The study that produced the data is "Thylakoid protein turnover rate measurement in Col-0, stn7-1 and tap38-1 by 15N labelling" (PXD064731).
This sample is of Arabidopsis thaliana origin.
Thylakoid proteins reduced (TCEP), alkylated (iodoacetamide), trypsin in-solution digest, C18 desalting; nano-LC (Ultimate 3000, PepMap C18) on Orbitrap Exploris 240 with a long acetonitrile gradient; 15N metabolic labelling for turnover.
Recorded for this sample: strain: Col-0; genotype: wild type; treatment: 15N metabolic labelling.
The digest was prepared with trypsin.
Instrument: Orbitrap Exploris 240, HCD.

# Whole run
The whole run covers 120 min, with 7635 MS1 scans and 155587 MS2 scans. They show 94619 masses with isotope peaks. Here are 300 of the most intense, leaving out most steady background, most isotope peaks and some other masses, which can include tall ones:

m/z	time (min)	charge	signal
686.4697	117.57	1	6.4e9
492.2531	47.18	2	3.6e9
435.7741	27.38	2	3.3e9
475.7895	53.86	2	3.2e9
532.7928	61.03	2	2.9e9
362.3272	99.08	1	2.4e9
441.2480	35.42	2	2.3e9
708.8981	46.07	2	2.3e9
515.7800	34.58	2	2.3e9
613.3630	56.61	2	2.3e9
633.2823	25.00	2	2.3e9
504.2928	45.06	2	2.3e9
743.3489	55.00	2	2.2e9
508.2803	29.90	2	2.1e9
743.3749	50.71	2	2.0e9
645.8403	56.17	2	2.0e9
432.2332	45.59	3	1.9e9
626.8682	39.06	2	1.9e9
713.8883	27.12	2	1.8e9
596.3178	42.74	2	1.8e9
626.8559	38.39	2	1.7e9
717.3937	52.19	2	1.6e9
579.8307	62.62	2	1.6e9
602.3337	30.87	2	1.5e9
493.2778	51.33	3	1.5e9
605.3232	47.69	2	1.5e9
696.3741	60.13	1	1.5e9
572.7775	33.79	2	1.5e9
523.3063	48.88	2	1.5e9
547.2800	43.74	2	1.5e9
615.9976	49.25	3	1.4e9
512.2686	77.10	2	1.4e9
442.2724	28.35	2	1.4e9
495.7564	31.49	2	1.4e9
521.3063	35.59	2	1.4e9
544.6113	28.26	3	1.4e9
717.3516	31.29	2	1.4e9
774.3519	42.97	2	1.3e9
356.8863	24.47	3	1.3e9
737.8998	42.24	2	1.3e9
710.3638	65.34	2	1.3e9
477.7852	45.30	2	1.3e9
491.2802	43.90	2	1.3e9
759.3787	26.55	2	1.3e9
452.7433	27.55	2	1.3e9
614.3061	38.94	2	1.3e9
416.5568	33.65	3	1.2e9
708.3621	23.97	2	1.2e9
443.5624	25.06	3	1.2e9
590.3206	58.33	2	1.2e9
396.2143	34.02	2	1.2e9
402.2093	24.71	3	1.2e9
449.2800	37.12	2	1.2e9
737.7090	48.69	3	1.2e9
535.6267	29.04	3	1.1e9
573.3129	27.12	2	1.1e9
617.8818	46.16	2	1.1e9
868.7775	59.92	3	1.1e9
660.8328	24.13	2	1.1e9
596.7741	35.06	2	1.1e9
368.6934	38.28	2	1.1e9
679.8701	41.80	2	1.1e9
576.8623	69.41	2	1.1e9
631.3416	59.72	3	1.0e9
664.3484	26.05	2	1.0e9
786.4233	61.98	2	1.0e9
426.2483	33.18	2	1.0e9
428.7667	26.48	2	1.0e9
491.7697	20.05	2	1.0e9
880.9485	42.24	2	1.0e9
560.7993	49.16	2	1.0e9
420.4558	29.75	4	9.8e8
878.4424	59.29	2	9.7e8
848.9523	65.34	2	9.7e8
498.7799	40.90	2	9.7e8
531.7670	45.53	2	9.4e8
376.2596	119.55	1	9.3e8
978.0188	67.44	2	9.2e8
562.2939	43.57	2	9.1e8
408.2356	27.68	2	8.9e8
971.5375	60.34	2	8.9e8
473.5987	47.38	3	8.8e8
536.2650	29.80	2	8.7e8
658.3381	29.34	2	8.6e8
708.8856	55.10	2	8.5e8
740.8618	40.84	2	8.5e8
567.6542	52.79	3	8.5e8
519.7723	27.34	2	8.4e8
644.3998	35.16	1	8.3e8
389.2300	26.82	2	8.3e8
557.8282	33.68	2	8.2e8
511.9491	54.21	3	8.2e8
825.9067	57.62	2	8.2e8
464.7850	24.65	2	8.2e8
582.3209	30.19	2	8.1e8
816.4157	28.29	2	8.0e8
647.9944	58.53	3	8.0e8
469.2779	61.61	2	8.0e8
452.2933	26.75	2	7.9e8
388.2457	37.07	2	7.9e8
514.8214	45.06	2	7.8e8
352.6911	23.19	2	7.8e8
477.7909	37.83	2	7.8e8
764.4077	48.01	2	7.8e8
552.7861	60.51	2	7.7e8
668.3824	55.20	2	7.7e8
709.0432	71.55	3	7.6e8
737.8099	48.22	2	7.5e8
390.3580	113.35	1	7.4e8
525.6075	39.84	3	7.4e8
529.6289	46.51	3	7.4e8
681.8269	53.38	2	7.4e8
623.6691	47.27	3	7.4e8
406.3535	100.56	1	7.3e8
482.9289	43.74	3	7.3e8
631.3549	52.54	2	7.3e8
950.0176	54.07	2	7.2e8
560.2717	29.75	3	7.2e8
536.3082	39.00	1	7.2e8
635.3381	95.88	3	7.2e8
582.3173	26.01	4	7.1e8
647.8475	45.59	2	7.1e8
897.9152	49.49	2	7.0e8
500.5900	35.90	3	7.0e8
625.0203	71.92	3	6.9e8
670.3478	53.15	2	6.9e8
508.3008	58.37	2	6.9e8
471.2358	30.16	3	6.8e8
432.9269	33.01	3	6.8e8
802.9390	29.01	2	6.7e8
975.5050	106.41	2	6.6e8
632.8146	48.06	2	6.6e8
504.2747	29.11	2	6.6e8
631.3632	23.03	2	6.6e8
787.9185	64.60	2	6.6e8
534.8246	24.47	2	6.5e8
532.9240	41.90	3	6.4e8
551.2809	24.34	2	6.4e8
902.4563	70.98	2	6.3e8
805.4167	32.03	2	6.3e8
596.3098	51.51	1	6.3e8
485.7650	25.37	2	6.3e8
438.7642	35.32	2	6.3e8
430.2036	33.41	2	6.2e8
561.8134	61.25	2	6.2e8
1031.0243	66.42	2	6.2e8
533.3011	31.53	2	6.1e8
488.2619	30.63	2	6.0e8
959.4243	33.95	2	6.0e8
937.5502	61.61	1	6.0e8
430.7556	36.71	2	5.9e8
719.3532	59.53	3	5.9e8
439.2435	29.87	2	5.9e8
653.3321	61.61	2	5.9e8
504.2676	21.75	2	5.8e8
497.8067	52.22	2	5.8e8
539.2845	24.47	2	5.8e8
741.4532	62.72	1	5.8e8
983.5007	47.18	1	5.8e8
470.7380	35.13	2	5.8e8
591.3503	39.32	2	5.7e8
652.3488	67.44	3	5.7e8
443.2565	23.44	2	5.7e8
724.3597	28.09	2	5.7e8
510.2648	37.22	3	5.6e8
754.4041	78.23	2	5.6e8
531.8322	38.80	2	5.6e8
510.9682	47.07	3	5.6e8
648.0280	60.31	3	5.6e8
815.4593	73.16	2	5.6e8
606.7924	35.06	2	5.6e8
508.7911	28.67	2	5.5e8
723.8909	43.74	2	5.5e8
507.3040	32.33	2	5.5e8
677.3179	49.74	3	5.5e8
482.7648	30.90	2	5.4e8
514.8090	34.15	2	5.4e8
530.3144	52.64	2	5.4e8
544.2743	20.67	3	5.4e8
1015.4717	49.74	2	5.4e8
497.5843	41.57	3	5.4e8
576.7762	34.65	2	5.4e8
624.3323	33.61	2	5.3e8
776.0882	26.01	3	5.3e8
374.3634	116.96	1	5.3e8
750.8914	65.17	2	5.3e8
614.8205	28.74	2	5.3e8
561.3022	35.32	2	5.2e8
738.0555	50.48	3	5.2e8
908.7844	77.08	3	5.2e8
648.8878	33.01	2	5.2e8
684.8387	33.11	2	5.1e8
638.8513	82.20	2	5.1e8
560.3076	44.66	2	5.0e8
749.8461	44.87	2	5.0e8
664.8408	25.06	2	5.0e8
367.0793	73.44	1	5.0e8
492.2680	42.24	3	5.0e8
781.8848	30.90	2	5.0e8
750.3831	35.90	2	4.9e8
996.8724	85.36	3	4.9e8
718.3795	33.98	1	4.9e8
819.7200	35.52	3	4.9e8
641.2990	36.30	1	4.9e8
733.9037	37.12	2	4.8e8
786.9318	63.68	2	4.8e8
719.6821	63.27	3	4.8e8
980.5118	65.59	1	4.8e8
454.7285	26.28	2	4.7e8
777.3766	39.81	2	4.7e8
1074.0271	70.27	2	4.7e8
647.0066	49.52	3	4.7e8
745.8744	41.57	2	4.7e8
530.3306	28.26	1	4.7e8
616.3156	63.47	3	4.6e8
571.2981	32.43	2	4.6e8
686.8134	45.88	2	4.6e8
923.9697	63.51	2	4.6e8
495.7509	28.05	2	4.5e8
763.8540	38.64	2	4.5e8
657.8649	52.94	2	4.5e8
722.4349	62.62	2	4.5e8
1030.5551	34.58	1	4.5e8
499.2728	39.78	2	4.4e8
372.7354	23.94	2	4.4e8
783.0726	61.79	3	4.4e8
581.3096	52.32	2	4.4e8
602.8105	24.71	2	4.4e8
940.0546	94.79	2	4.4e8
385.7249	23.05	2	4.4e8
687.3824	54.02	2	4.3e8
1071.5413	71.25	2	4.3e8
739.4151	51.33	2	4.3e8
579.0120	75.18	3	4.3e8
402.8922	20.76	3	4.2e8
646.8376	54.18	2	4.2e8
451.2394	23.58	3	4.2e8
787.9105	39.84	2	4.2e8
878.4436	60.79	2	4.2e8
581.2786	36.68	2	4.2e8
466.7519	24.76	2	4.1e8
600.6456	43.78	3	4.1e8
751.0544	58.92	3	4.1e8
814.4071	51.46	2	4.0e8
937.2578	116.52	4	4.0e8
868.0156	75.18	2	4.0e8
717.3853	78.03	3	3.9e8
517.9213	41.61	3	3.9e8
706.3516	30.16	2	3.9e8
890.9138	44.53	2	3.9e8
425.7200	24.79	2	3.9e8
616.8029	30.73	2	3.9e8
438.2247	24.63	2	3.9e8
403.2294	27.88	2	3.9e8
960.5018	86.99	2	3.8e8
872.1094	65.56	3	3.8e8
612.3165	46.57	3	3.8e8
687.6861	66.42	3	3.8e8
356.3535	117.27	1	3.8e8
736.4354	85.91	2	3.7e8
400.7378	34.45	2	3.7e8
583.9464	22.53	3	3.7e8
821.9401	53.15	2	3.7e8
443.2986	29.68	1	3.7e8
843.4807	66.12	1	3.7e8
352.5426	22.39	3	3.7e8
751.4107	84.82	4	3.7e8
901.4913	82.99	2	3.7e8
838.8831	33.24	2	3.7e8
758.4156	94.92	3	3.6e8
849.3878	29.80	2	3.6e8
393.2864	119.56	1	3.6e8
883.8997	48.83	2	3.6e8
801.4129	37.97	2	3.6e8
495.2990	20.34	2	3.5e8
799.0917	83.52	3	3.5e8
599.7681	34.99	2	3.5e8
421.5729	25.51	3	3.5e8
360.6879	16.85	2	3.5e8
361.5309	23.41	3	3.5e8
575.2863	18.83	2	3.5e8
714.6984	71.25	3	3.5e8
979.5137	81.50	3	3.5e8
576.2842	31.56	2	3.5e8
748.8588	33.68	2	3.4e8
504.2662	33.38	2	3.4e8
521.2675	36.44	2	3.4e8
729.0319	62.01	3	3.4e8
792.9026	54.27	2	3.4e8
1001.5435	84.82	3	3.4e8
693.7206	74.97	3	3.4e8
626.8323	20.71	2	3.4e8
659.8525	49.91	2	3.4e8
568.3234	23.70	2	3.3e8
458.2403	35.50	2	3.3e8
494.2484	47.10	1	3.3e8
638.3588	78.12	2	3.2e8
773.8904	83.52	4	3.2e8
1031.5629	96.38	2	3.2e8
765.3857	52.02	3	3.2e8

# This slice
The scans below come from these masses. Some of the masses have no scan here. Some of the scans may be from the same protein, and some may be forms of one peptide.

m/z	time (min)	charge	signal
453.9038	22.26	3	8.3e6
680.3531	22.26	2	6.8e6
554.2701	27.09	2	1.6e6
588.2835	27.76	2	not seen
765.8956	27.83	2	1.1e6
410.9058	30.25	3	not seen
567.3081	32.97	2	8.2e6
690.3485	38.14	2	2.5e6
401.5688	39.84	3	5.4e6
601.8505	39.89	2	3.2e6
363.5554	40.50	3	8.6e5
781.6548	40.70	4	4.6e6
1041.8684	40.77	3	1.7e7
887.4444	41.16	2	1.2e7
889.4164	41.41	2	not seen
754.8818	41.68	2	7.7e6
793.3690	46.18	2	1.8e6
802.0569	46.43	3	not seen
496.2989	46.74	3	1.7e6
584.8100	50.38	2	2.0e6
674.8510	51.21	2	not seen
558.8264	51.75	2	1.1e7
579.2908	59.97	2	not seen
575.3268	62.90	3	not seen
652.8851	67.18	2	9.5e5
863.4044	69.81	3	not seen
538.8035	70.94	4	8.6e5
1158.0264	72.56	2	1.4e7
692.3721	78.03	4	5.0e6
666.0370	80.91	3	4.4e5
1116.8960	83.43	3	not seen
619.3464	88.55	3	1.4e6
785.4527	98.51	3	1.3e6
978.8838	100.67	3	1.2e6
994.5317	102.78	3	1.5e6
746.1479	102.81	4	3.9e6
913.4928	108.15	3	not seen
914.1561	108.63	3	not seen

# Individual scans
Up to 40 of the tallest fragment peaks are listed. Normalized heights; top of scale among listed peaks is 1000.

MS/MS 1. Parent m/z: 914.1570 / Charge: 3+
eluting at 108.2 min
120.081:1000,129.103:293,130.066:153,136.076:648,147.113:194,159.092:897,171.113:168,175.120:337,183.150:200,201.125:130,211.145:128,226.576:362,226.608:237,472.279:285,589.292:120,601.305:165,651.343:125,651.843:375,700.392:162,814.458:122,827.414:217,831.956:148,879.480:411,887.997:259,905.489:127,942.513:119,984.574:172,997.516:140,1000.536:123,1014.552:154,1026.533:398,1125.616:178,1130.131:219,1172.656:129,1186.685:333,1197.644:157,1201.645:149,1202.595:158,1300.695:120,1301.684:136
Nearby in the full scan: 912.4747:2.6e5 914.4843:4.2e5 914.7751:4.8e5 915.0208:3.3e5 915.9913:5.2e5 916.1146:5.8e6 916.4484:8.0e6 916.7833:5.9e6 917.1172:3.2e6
Candidate sequences:
* HFDAGSVLLGFGVLEAVFGGVNTYLR isolated at M+2 | 0.90
Assigned peaks:
175.120  y1+
879.480  y8+
1026.533  y9+
1125.616  y10+
827.414  b8+
997.516  b10+
601.305  b12++
1300.695  b13+
120.081  immonium F
136.076  immonium Y

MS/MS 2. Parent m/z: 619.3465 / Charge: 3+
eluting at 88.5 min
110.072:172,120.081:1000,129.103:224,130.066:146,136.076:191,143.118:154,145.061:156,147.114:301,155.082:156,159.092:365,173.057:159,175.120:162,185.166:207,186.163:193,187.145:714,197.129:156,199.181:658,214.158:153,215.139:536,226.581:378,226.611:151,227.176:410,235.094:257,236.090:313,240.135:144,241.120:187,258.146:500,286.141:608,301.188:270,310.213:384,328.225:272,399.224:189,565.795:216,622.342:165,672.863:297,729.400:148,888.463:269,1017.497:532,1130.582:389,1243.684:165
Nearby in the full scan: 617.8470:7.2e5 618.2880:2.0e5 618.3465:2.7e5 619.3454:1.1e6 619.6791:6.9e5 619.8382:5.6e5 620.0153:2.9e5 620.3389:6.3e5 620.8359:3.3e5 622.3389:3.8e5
Candidate sequences:
* N(+0.98)GLLITLLETNHLFEK | 0.95
Assigned peaks:
147.114  y1+
888.463  y7+
1017.497  y8+
1130.582  y9+
565.795  y9++
1243.684  y10+
622.342  y10++
672.863  y11++
729.400  y12++
173.057  b2+
286.141  b3+
399.224  b4+
129.103  y1-H2O+
130.066  y2-NH3++
145.061  a2+
258.146  a3+
187.145  IT-CO internal
197.129  IT-H2O internal
199.181  LL-CO internal
215.139  IT internal
227.176  LL internal
310.213  LIT-H2O internal
328.225  LIT internal
110.072  immonium H
120.081  immonium F

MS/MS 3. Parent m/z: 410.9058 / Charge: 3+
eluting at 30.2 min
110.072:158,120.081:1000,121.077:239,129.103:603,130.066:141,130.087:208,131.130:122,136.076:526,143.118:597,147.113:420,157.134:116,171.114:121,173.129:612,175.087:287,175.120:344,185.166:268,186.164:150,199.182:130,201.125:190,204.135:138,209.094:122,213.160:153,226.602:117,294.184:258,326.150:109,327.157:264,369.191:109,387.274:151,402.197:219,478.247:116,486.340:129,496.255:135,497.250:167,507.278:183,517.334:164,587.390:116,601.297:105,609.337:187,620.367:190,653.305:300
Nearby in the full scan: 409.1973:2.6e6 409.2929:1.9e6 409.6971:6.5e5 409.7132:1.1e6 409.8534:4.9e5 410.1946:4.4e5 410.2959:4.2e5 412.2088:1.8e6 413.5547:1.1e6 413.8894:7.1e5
Candidate sequences:
* RPDQFTVLVR | 0.90
Assigned peaks:
175.120  y1+
387.274  y3+
486.340  y4+
587.390  y5+
369.191  b3+
497.250  b4+
120.081  immonium F

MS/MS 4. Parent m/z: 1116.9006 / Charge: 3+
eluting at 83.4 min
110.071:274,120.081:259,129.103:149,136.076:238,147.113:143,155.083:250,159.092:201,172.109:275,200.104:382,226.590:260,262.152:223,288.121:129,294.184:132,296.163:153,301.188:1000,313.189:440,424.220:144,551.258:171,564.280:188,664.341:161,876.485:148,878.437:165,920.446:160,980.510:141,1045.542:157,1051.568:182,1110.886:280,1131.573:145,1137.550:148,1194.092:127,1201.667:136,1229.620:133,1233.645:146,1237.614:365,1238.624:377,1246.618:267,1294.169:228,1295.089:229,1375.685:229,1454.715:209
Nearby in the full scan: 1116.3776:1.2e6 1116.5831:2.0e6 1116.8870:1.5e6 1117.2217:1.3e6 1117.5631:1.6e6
Candidate sequences:
* QALQSAYLSLTSESDYTEKDLENLQNLFK | 0.90
Assigned peaks:
147.113  y1+
294.184  y2+
1233.645  y10+
1137.550  y19++
1194.092  y20++
1237.614  y21++
1375.685  y23++
1454.715  y25++
200.104  b2+
313.189  b3+
129.103  y1-H2O+
296.163  b3-NH3+
424.220  b4-NH3+
172.109  a2+
1110.886  parent-H2O+++
120.081  immonium F
136.076  immonium Y

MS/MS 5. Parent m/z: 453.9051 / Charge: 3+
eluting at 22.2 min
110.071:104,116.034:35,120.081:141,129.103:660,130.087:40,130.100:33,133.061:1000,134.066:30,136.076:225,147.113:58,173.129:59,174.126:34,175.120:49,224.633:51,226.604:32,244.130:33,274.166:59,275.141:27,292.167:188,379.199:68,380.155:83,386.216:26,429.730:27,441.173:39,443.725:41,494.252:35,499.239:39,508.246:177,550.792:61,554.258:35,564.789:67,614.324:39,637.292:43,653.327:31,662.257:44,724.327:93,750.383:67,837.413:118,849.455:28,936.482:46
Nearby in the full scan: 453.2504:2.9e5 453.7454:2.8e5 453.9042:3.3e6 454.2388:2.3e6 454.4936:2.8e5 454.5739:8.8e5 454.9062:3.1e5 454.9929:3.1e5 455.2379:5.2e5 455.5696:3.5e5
Candidate sequences:
* YKSPVSSHELVN | 0.99
Assigned peaks:
133.061  y1+
292.167  b2+
379.199  b3+
443.725  b8++
508.246  b9++
564.789  b10++
614.324  b11++
116.034  y1-NH3+
275.141  b2-NH3+
499.239  b9-H2O++
441.173  SSHE internal
637.292  PVSSHE internal
110.071  immonium H
136.076  immonium Y
134.066  y1+ M+1

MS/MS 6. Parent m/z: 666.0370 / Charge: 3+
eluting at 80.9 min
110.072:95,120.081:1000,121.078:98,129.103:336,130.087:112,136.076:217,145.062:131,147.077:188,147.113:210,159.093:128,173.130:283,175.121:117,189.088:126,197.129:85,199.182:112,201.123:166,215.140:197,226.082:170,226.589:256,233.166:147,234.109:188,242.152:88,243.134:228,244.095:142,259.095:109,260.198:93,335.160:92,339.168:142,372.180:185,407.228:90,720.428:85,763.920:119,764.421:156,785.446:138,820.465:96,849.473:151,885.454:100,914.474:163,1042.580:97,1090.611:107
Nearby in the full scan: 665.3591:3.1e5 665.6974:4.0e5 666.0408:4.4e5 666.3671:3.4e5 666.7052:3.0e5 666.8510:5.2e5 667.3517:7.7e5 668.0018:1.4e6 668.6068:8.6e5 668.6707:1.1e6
Candidate sequences:
* ENLIEELLKEPDELAIK | 0.99
Assigned peaks:
147.113  y1+
260.198  y2+
785.446  y7+
914.474  y8+
1042.580  y9+
763.920  y13++
820.465  y14++
244.095  b2+
129.103  y1-H2O+
130.087  y1-NH3+
226.082  b2-H2O+
339.168  b3-H2O+
372.180  IEE internal
764.421  y13++ M+1

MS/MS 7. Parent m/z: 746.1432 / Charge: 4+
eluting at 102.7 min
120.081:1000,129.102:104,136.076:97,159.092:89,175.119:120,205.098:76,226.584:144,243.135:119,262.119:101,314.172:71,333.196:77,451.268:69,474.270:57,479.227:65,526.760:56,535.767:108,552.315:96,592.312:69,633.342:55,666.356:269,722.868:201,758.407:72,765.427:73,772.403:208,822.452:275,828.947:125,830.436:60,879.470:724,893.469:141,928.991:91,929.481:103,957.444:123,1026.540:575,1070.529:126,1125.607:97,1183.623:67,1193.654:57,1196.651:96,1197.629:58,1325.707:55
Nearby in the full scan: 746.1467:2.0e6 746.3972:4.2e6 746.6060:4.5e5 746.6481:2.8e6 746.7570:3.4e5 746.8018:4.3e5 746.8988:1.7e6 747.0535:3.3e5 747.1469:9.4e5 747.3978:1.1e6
Candidate sequences:
* DKHFDAGSVLLGFGVLEAVFGGVNTYLR | 0.99
Assigned peaks:
175.119  y1+
451.268  y3+
552.315  y4+
666.356  y5+
765.427  y6+
822.452  y7+
879.470  y8+
1026.540  y9+
1125.607  y10+
1196.651  y11+
957.444  b9+
479.227  b9++
1070.529  b10+
535.767  b10++
1183.623  b11+
592.312  b11++
722.868  b14++
772.403  b15++
828.947  b16++
893.469  b17++
928.991  b18++
526.760  b10-H2O++
205.098  GF internal
243.135  LE internal
262.119  GFG internal
314.172  LEA internal
120.081  immonium F
136.076  immonium Y

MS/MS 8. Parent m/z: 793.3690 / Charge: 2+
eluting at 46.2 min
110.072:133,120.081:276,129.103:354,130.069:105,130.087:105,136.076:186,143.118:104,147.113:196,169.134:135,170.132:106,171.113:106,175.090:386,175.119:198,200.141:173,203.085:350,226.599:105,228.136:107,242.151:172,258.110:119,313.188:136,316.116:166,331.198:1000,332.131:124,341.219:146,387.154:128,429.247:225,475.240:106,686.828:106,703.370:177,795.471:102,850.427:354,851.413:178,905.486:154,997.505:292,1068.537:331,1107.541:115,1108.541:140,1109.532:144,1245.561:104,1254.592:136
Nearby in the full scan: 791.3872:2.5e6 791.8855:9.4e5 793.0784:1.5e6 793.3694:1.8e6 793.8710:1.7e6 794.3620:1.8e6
Candidate sequences:
* MAEDAAFFGDTVPSK | 0.99
Assigned peaks:
147.113  y1+
331.198  y3+
703.370  y7+
850.427  y8+
997.505  y9+
1068.537  y10+
1254.592  y12+
203.085  b2+
332.131  b3+
129.103  y1-H2O+
130.087  y1-NH3+
313.188  y3-H2O+
175.090  a2+
258.110  DAA internal
316.116  AED internal
387.154  AEDA internal
120.081  immonium F

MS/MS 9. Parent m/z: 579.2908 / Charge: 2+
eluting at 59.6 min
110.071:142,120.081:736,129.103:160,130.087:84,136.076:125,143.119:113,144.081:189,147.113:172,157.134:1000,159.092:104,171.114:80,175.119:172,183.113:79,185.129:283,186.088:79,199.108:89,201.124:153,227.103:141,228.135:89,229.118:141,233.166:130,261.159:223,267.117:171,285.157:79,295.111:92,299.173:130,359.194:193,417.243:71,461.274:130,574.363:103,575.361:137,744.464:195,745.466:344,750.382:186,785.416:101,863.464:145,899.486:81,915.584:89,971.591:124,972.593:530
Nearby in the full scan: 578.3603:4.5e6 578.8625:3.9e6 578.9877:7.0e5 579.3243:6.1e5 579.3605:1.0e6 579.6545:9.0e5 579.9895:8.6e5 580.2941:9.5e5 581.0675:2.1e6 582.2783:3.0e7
Candidate sequences:
* M(+15.99)FLAEIFDR | 0.90
Assigned peaks:
175.119  y1+
750.382  y6+
863.464  y7+
295.111  b2+
267.117  a2+
120.081  immonium F
Probable co-eluting peptide: ALGGLGILSLGGK, 2+, precursor 578.36. Ions: y1+ 147.113, b2+ 185.129, b4+ 299.173, y5+ 461.274, y8+ 744.464, y11+ 971.591

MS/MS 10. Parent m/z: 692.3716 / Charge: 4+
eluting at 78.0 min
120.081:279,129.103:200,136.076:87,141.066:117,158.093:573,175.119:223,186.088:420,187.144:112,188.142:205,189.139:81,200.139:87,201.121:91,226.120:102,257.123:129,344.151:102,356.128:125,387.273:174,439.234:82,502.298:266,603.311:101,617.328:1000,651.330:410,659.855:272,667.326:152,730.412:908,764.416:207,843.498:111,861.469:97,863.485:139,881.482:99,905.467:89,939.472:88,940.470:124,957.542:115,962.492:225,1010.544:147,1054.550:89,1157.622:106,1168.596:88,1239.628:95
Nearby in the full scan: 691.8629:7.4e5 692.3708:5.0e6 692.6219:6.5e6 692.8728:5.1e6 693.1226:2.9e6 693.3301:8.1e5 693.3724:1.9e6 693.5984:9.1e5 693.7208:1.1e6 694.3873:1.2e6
Candidate sequences:
* NAASLLDDKDPVKLEAENILDDLVR | 0.99
Assigned peaks:
175.119  y1+
387.273  y3+
502.298  y4+
617.328  y5+
730.412  y6+
843.498  y7+
957.542  y8+
1157.622  y10+
764.416  y13++
186.088  b2+
257.123  b3+
1239.628  b12+
905.467  b17++
962.492  b18++
439.234  b5-H2O+
158.093  a2+

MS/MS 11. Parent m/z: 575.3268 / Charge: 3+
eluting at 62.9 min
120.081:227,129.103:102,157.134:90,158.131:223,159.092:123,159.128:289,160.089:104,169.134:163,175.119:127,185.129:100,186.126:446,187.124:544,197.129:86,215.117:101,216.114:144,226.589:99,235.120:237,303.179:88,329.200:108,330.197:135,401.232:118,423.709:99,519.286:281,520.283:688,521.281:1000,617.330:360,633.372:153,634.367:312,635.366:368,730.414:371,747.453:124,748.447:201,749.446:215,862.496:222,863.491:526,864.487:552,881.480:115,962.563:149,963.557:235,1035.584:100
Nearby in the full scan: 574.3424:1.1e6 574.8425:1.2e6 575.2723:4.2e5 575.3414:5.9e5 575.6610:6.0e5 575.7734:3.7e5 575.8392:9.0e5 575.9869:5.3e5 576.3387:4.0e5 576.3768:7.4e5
Relative to scan 10, this peptide measures about 1042.50 Da lighter. Recurring here: that scan's y1+, y5+ and y6+. Shifted by that mass: that scan's b12+ to 197.129 (b2+ here).
Candidate sequences:
* PVKLEAENILDDLVR | 0.90
Assigned peaks:
175.119  y1+
617.330  y5+
730.414  y6+
197.129  b2+
881.480  b8+
169.134  a2+

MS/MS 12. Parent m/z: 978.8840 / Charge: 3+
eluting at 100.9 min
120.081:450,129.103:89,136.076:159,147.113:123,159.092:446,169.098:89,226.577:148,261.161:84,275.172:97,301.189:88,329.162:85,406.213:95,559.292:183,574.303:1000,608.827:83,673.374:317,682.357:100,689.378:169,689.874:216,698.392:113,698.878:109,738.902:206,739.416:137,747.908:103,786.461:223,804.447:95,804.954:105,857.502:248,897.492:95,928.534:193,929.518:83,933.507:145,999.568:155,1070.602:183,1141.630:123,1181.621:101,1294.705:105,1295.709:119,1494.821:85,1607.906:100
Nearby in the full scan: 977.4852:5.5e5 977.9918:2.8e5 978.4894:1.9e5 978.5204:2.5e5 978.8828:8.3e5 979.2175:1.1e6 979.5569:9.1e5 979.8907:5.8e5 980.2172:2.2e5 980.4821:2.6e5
Candidate sequences:
* LFPGPHLYAGAGITVLWAAAAALVPAMQK | 0.99
Assigned peaks:
147.113  y1+
275.172  y2+
406.213  y3+
574.303  y5+
673.374  y6+
786.461  y7+
857.502  y8+
928.534  y9+
999.568  y10+
1070.602  y11+
1141.630  y12+
261.161  b2+
1181.621  b12+
1294.705  b13+
1494.821  b15+
747.908  b15++
1607.906  b16+
804.447  b16++
897.492  b17++
129.103  y1-H2O+
689.378  b14-H2O++
738.902  b15-H2O++
169.098  PA internal
329.162  WAA internal
120.081  immonium F
136.076  immonium Y
159.092  immonium W
689.874  b14-H2O++ M+1
804.954  b16++ M+1
1295.709  b13+ M+1

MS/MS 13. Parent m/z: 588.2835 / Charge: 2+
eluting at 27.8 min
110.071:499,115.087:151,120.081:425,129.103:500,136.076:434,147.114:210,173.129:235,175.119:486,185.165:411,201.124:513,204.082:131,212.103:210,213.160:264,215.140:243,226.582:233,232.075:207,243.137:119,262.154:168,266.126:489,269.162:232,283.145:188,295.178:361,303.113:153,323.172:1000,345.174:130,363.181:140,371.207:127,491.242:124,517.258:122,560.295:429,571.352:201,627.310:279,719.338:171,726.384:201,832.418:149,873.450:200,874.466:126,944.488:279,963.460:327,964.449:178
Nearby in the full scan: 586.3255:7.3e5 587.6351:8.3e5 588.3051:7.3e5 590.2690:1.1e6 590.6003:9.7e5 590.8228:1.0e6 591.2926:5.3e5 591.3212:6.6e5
Candidate sequences:
* AC(+57.02)AFVTYTSR | 0.99
Assigned peaks:
175.119  y1+
262.154  y2+
627.310  y5+
726.384  y6+
873.450  y7+
944.488  y8+
232.075  b2+
303.113  b3+
204.082  a2+
120.081  immonium F
136.076  immonium Y

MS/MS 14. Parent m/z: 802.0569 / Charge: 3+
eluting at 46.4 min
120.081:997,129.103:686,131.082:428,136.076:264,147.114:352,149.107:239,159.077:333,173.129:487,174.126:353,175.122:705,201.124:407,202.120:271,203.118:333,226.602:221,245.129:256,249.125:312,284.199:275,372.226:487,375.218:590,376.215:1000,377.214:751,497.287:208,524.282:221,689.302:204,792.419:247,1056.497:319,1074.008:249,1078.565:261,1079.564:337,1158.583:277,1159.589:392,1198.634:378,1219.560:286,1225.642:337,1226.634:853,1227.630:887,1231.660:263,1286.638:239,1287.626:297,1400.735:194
Candidate sequences:
* SAVSTSTIDYEFTDGGKEVELR | 0.40
* another sequence or form | 0.60
Assigned peaks:
175.122  y1+
1074.008  y19++
159.077  b2+
131.082  a2+
120.081  immonium F
136.076  immonium Y

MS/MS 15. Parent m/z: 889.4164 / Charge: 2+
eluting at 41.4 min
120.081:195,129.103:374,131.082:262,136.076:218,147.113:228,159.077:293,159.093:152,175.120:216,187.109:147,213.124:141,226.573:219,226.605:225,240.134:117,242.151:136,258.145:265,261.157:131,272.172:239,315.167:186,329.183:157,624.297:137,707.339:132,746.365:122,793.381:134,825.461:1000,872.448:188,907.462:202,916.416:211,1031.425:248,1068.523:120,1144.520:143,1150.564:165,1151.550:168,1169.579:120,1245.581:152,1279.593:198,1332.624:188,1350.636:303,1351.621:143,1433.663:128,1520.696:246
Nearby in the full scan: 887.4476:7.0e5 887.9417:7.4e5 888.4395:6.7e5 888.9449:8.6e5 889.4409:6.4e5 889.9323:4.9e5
Candidate sequences:
* SAVSTSTIDYEFTDGGK | 0.99
Assigned peaks:
147.113  y1+
261.157  y3+
624.297  y6+
916.416  y8+
1031.425  y9+
1144.520  y10+
1245.581  y11+
1433.663  y13+
1520.696  y14+
159.077  b2+
258.145  b3+
129.103  y1-H2O+
187.109  y2-NH3+
240.134  b3-H2O+
131.082  a2+
120.081  immonium F
136.076  immonium Y

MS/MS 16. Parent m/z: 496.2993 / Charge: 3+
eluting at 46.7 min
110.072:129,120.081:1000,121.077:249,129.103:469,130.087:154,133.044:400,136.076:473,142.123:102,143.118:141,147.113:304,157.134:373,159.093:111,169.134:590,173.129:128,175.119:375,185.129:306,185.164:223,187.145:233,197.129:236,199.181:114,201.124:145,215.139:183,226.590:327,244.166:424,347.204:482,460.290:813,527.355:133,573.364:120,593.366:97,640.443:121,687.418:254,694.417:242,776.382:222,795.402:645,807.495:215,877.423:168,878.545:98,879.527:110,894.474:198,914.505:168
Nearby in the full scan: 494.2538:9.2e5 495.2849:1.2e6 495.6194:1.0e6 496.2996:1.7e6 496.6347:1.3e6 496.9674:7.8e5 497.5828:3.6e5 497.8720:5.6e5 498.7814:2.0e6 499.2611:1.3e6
Candidate sequences:
* KVVISLC(+57.02)NIIATR | 0.99
Assigned peaks:
175.119  y1+
347.204  y3+
460.290  y4+
573.364  y5+
687.418  y6+
527.355  b5+
640.443  b6+
914.505  b8+
133.044  immonium C(cam)

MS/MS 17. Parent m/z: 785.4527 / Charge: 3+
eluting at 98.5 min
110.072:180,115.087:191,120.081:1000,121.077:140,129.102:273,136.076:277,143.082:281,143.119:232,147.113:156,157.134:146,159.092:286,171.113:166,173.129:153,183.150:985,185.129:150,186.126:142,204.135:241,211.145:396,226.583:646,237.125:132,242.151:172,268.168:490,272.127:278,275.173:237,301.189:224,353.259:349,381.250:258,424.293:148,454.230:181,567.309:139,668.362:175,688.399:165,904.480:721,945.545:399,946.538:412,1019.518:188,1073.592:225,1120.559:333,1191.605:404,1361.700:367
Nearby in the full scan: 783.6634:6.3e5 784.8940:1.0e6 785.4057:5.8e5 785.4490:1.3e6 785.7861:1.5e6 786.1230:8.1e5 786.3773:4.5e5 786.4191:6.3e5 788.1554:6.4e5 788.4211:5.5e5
Candidate sequences:
* AAELSILGLAAGTLQGSLSNVLAGK | 0.90
Assigned peaks:
147.113  y1+
204.135  y2+
275.173  y3+
301.189  y6++
688.399  y7+
945.545  y10+
1073.592  y11+
143.082  b2+
272.127  b3+
129.102  y1-H2O+
186.126  y2-H2O+
454.230  b5-H2O+
567.309  b6-H2O+
115.087  a2+
242.151  GLA internal

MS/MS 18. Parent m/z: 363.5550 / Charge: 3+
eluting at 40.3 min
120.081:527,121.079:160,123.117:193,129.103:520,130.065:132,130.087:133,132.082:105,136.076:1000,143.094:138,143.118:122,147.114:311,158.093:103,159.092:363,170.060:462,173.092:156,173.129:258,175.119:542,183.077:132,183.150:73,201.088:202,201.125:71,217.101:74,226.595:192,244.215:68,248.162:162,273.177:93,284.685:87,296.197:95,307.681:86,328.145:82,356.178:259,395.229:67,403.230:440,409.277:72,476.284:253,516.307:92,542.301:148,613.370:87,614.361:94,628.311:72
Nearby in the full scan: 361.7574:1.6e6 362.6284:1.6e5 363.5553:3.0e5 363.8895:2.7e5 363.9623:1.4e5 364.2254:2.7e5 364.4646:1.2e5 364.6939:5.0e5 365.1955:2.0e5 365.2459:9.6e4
Candidate sequences:
* SIKFPILDR | 0.99
Assigned peaks:
175.119  y1+
403.230  y3+
516.307  y4+
613.370  y5+
201.125  b2+
476.284  b4+
158.093  y1-NH3+
173.129  a2+
120.081  immonium F

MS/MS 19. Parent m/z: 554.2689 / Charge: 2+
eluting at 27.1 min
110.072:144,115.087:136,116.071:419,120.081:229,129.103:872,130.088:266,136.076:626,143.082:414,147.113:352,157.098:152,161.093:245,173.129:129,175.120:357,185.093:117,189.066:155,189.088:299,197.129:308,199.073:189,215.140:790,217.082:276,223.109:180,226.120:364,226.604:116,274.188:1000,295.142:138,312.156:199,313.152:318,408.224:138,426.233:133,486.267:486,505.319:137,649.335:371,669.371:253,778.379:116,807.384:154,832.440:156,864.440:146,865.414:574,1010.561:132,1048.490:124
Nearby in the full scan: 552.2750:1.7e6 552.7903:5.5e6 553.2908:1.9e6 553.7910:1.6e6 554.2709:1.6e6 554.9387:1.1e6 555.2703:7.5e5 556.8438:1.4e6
Candidate sequences:
* ELSEYPDVR | 0.95
Assigned peaks:
175.120  y1+
274.188  y2+
486.267  y4+
649.335  y5+
778.379  y6+
865.414  y7+
312.156  b3-H2O+
215.140  a2+
136.076  immonium Y

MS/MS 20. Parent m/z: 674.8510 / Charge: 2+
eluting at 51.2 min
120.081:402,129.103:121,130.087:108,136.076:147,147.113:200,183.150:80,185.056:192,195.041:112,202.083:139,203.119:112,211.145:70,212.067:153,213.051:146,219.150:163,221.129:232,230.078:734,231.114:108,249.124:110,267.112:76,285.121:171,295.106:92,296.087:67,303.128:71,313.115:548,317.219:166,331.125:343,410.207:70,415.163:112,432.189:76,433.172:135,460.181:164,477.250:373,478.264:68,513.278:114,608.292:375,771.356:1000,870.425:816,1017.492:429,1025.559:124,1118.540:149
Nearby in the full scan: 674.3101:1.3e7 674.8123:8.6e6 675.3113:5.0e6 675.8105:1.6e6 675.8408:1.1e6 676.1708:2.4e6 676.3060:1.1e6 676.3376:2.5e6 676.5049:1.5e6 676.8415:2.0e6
Candidate sequences:
* FVDAVLNEWQK | 0.35
* another sequence or form | 0.65
Assigned peaks:
147.113  y1+
129.103  y1-H2O+
130.087  y1-NH3+
870.425  b8-H2O+
219.150  a2+
120.081  immonium F
Probable co-eluting peptide: DNTFVYMC(+57.02)GLK, 2+, precursor 674.31. Ions: b2+ 230.078, y3+ 317.219, b3+ 331.125, y4+ 477.250, y5+ 608.292, y6+ 771.356, y8+ 1017.492, y9+ 1118.540

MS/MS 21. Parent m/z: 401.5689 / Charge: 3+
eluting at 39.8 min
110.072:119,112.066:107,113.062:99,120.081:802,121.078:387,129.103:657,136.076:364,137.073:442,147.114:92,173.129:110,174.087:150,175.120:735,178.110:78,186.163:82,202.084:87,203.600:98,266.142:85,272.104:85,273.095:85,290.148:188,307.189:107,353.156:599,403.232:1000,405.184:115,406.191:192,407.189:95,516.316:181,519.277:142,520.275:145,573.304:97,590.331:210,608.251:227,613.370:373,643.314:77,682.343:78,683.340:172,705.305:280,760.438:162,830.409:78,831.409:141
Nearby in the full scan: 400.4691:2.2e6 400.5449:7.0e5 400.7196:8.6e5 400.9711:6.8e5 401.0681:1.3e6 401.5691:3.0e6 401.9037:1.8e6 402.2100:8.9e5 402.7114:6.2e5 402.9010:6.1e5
Relative to scan 18, this peptide measures about 114.04 Da heavier. The peaks in common include that scan's y1+, y3+, y4+ and y5+. Moved by the same mass: scan 18's b4+ to 590.331 (b5+ here).
Candidate sequences:
* NSIKFPILDR | 0.99
Assigned peaks:
175.120  y1+
290.148  y2+
403.232  y3+
516.316  y4+
613.370  y5+
307.189  y5++
760.438  y6+
202.084  b2+
590.331  b5+
573.304  b5-NH3+
174.087  a2+
120.081  immonium F

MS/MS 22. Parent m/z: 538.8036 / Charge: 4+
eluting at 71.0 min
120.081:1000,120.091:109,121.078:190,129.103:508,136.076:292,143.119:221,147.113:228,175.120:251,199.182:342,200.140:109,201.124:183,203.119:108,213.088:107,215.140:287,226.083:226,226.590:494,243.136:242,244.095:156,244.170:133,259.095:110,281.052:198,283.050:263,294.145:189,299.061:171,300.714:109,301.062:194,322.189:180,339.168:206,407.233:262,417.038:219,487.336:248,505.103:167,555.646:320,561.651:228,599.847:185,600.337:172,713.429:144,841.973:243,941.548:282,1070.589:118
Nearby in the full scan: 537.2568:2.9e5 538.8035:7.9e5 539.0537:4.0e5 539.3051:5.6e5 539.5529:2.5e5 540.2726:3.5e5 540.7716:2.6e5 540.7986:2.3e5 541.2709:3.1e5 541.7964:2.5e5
Against scan 6, the neutral mass is about 156.10 Da heavier. The peaks in common include scan 6's b2+. Shifted by that mass, divided by the ion's charge: that scan's y7+ to 941.548 (y8+ here), y8+ to 1070.589 (y9+ here), y13++ to 841.973 (y14++ here).
Candidate sequences:
* ENLIEELLKEPDELAIKR | 0.90
Assigned peaks:
175.120  y1+
487.336  y4+
244.170  y4++
300.714  y5++
941.548  y8+
1070.589  y9+
599.847  y10++
841.973  y14++
561.651  y14+++
244.095  b2+
200.140  y3-NH3++
226.083  b2-H2O+
339.168  b3-H2O+

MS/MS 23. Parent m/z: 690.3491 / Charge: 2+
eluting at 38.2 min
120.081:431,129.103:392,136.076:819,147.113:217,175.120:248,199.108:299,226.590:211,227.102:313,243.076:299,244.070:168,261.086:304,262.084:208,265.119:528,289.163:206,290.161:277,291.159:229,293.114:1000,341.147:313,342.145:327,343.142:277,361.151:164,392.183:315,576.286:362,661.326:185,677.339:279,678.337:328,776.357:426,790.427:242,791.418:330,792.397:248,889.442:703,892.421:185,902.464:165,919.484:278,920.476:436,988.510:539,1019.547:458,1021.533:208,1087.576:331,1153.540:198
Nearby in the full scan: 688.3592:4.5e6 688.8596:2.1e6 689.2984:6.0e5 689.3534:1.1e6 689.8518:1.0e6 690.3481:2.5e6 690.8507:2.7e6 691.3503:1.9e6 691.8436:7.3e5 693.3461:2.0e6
Candidate sequences:
* YEVVIDNDSIGR | 0.99
Assigned peaks:
175.120  y1+
661.326  y6+
776.357  y7+
889.442  y8+
988.510  y9+
1087.576  y10+
293.114  b2+
392.183  b3+
265.119  a2+
136.076  immonium Y

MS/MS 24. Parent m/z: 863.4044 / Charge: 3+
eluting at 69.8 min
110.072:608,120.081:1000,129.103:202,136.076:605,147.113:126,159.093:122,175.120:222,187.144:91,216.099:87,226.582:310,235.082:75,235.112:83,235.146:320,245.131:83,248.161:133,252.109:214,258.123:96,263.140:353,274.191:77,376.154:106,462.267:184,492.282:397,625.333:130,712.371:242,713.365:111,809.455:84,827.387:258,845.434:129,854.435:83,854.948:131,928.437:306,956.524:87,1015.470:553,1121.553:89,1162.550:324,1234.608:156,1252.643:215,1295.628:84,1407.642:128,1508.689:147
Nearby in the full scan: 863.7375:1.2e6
Candidate sequences:
* YVIAMGAC(+57.02)TITGGMFSTDSYSTVR | 0.99
Assigned peaks:
175.120  y1+
274.191  y2+
462.267  y4+
625.333  y5+
712.371  y6+
827.387  y7+
928.437  y8+
1015.470  y9+
1162.550  y10+
1407.642  y13+
1508.689  y14+
263.140  b2+
1295.628  b13+
245.131  b2-H2O+
235.146  a2+
216.099  TGG internal
120.081  immonium F
136.076  immonium Y

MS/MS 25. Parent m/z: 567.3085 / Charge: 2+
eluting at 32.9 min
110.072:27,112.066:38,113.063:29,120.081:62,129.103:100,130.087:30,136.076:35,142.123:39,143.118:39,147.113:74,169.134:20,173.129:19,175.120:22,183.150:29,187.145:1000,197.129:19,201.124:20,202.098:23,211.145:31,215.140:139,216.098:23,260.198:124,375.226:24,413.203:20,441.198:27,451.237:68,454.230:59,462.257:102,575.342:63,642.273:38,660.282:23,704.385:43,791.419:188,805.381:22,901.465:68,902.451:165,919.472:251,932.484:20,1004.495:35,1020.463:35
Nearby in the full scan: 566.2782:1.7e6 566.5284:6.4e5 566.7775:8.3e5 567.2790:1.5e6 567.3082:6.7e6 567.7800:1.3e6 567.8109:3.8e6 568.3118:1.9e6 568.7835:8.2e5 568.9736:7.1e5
Candidate sequences:
* TIQSEISDLK | 0.99
Assigned peaks:
147.113  y1+
260.198  y2+
375.226  y3+
462.257  y4+
575.342  y5+
704.385  y6+
791.419  y7+
919.472  y8+
215.140  b2+
129.103  y1-H2O+
130.087  y1-NH3+
901.465  y8-H2O+
902.451  y8-NH3+
451.237  y8-H2O++
197.129  b2-H2O+
413.203  b4-NH3+
187.145  a2+
173.129  IS-CO internal
201.124  IS internal
216.098  QS internal

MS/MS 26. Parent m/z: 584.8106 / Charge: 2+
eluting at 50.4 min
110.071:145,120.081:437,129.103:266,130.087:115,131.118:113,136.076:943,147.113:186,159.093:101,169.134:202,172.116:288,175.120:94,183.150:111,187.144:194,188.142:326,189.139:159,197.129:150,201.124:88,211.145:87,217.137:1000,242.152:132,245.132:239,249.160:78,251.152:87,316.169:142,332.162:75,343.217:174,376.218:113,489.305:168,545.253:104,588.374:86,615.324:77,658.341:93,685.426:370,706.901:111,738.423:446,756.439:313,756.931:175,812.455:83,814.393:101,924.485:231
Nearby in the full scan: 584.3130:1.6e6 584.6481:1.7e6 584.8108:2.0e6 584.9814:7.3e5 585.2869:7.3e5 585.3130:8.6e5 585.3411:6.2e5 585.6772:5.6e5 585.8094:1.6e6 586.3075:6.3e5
Candidate sequences:
* MLADPAFLYK | 0.55
* another sequence or form | 0.45
Assigned peaks:
147.113  y1+
738.423  y6+
924.485  y8+
245.132  b2+
316.169  b3+
129.103  y1-H2O+
130.087  y1-NH3+
217.137  a2+
120.081  immonium F
136.076  immonium Y
Probable co-eluting peptide: IHFM(+15.99)LSSYAPVISAAK, 3+, precursor 584.31. Ions: b2+ 251.152, y4+ 376.218, y5+ 489.305, b4+ 545.253, y6+ 588.374, b5+ 658.341, y7+ 685.426

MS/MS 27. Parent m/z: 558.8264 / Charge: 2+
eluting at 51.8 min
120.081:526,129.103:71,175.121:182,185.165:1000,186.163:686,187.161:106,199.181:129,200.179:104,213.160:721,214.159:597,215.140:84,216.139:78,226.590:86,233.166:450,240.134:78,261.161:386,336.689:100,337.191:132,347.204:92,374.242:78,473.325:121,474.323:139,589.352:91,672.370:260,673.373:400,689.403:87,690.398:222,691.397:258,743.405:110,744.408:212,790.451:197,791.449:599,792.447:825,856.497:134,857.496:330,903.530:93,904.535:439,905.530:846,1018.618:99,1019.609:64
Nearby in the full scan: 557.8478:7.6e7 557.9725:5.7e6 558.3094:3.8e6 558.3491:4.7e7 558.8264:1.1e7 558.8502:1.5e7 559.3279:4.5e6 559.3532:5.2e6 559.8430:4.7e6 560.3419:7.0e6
Candidate sequences:
* FLLAPIDATR | 0.99
Assigned peaks:
175.121  y1+
347.204  y3+
672.370  y6+
336.689  y6++
743.405  y7+
856.497  y8+
261.161  b2+
374.242  b3+
233.166  a2+
120.081  immonium F

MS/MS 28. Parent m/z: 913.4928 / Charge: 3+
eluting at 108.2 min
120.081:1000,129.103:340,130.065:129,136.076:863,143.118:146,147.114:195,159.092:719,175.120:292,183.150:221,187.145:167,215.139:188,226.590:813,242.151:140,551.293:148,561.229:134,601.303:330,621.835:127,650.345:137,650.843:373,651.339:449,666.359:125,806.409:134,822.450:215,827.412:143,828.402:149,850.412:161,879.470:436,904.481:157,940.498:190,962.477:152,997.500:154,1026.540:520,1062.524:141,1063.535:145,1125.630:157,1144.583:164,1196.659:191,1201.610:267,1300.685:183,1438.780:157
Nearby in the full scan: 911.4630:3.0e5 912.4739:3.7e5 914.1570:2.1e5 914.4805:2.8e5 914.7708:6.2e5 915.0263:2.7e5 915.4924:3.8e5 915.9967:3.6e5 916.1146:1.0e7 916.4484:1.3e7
Against scan 7, the neutral mass is about 243.09 Da lighter. The peaks in common include scan 7's y1+, y5+, y7+, y8+, y9+ and y11+. Shifted by that mass, divided by the ion's charge: that scan's b15++ to 650.843 (b13++ here).
Candidate sequences:
* HFDAGSVLLGFGVLEAVFGGVNTYLR | 0.90
Assigned peaks:
175.120  y1+
666.359  y5+
822.450  y7+
879.470  y8+
1026.540  y9+
1196.659  y11+
1438.780  y13+
827.412  b8+
940.498  b9+
997.500  b10+
1144.583  b11+
1201.610  b12+
601.303  b12++
1300.685  b13+
650.843  b13++
1125.630  y22-H2O++
120.081  immonium F
136.076  immonium Y
651.339  b13++ M+1

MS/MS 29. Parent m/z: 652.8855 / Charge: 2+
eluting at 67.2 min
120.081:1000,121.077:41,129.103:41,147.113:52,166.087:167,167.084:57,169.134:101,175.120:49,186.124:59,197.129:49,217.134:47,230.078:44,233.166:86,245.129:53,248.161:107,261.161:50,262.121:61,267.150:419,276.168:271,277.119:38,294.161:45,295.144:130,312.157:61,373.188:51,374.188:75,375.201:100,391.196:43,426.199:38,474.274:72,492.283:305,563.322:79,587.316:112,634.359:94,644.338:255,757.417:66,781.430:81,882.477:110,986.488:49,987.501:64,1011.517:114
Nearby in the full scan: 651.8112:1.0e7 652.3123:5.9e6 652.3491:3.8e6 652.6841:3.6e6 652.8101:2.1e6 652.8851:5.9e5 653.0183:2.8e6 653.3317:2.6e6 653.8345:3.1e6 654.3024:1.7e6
Candidate sequences:
* GGQGALLLSFITK | 0.60
* another sequence or form | 0.40
Assigned peaks:
147.113  y1+
248.161  y2+
129.103  y1-H2O+
120.081  immonium F
Probable co-eluting peptide: FFETFAAPFTK, 2+, precursor 653.33. Ions: b2+ 295.144, y4+ 492.283, y5+ 563.322, y6+ 634.359, y7+ 781.430, y8+ 882.477, y9+ 1011.517

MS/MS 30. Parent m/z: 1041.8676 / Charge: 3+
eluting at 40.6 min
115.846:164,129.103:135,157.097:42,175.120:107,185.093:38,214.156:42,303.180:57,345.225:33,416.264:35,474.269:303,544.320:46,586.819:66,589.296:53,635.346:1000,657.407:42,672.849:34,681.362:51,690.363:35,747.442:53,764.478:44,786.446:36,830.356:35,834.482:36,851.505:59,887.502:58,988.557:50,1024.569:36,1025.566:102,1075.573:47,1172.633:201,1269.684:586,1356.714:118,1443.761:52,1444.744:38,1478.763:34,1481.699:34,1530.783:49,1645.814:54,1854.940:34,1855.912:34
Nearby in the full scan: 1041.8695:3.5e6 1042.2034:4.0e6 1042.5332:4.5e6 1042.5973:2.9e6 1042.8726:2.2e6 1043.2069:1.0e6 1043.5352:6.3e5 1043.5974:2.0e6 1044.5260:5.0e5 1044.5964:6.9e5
Candidate sequences:
* QLKPTPVSPDGSTAVDSSSPPSTTELQIQR | 0.99
Assigned peaks:
175.120  y1+
303.180  y2+
416.264  y3+
544.320  y4+
657.407  y5+
786.446  y6+
887.502  y7+
988.557  y8+
1075.573  y9+
1172.633  y10+
586.819  y10++
1269.684  y11+
635.346  y11++
1356.714  y12+
1443.761  y13+
1530.783  y14+
1645.814  y15+
764.478  b7+
851.505  b8+
690.363  b14++
1854.940  b19+
747.442  b7-NH3+
834.482  b8-NH3+
681.362  b14-H2O++
214.156  a2+
157.097  SP-CO internal
185.093  SP internal

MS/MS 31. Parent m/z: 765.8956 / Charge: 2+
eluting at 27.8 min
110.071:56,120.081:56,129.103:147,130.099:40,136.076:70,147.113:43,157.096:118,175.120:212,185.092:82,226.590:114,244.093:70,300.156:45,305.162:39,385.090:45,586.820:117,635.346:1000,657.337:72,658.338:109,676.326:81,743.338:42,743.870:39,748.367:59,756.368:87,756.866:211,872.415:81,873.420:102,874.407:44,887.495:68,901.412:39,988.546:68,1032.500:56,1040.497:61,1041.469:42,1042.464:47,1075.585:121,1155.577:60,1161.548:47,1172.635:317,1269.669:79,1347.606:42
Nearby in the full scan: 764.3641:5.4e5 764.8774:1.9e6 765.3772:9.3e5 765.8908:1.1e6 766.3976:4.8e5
Against scan 30, the neutral mass is about 1592.80 Da lighter. The peaks in common include scan 30's y1+, y7+, y8+, y9+, y10+, y10++, y11+ and y11++.
Candidate sequences:
* SSSPPSTTELQIQR | 0.90
Assigned peaks:
175.120  y1+
887.495  y7+
988.546  y8+
1075.585  y9+
1172.635  y10+
586.820  y10++
1269.669  y11+
635.346  y11++
244.093  b3-H2O+
157.096  SP-CO internal
185.092  SP internal

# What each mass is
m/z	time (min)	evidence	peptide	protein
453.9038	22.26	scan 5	YKSPVSSHELVN	ndhK
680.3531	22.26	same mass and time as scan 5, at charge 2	YKSPVSSHELVN	ndhK
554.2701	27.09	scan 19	ELSEYPDVR	CRR6
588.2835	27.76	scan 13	AC(+57.02)AFVTYTSR	At1g07360
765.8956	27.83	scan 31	SSSPPSTTELQIQR	F21F14.40
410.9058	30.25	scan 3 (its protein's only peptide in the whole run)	RPDQFTVLVR	OSCA1 (or a close relative) (rests on one peptide)
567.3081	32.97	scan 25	TIQSEISDLK	F21F14.40
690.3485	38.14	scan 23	YEVVIDNDSIGR	CRR6
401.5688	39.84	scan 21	NSIKFPILDR	ndhK
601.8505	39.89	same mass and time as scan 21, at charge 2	NSIKFPILDR	ndhK
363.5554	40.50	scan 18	SIKFPILDR	ndhK
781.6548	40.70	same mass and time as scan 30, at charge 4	QLKPTPVSPDGSTAVDSSSPPSTTELQIQR	F21F14.40
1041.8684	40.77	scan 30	QLKPTPVSPDGSTAVDSSSPPSTTELQIQR	F21F14.40
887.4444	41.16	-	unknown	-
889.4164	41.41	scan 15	SAVSTSTIDYEFTDGGK	SKL2
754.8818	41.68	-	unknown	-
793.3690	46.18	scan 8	MAEDAAFFGDTVPSK	HXK1
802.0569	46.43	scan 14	SAVSTSTIDYEFTDGGKEVELR (only a guess)	SKL2, if the peptide is right
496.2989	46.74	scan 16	KVVISLC(+57.02)NIIATR	HXK1
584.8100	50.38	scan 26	MLADPAFLYK (uncertain)	Protein RETICULATA-RELATED 1, chloroplastic (A0A654G4D5), if the peptide is right
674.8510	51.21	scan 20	FVDAVLNEWQK (only a guess)	Protein RETICULATA-RELATED 1, chloroplastic (A0A654G4D5), if the peptide is right
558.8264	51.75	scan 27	FLLAPIDATR	Plasma membrane fusion protein (F4K329)
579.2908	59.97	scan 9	M(+15.99)FLAEIFDR	Protein RETICULATA-RELATED 1, chloroplastic (A0A654G4D5)
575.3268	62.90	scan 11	PVKLEAENILDDLVR	Plasma membrane fusion protein (F4K329)
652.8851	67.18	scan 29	GGQGALLLSFITK (uncertain)	DRP3B, if the peptide is right
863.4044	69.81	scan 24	YVIAMGAC(+57.02)TITGGMFSTDSYSTVR	ndhK
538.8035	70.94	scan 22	ENLIEELLKEPDELAIKR	DRP3B
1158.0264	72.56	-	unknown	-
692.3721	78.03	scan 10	NAASLLDDKDPVKLEAENILDDLVR	Plasma membrane fusion protein (F4K329)
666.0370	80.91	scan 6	ENLIEELLKEPDELAIK	DRP3B
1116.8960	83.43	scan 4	QALQSAYLSLTSESDYTEKDLENLQNLFK	Plasma membrane fusion protein (F4K329)
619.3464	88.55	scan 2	N(+0.98)GLLITLLETNHLFEK	SKL2
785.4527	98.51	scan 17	AAELSILGLAAGTLQGSLSNVLAGK	Protein RETICULATA-RELATED 1, chloroplastic (A0A654G4D5)
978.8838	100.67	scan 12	LFPGPHLYAGAGITVLWAAAAALVPAMQK	F21F14.40
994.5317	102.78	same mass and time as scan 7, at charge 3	DKHFDAGSVLLGFGVLEAVFGGVNTYLR	F21F14.40
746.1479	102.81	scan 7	DKHFDAGSVLLGFGVLEAVFGGVNTYLR	F21F14.40
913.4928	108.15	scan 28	HFDAGSVLLGFGVLEAVFGGVNTYLR	F21F14.40
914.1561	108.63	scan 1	HFDAGSVLLGFGVLEAVFGGVNTYLR isolated at M+2	F21F14.40

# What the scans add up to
- Scans 1, 7, 12, 25, 28, 30 and 31: 6 peptides of AT3g61870/F21F14_40 (F21F14.40, Q9M277). These scans cover residues 117-126, 128-157, 172-199 and 203-231 of its 272 residues.
- Scans 2 and 15: 2 peptides of Probable inactive shikimate kinase like 2, chloroplastic (SKL2, O82290). These scans cover residues 71-87 and 122-137 of its 387 residues. Scan 14 may belong here too.
- Scans 4, 10, 11 and 27: 4 peptides of Plasma membrane fusion protein (At5g42765, F4K329). These scans cover residues 86-124 and 158-182 of its 229 residues.
- Scans 5, 18, 21 and 24: 4 peptides of NAD(P)H-quinone oxidoreductase subunit K, chloroplastic (ndhK, P56756). These scans cover residues 2-11, 101-124 and 214-225 of its 225 residues.
- Scans 6 and 22: 2 peptides of Dynamin-related protein 3B (DRP3B, Q8LFT2). These scans cover residues 703-720 of its 780 residues. Scan 29 may belong here too.
- Scans 8 and 16: 2 peptides of Hexokinase-1 (HXK1, Q42525). These scans cover residues 334-348 and 393-405 of its 496 residues.
- Scans 9 and 17: 2 peptides of Protein RETICULATA-RELATED 1, chloroplastic (AN1_LOCUS23219, A0A654G4D5). These scans cover residues 166-174 and 347-371 of its 521 residues. Scans 20 and 26 may belong here too.
- Scans 19 and 23: 2 peptides of Protein CHLORORESPIRATORY REDUCTION 6, chloroplastic (CRR6, O82258). These scans cover residues 81-92 and 139-147 of its 246 residues.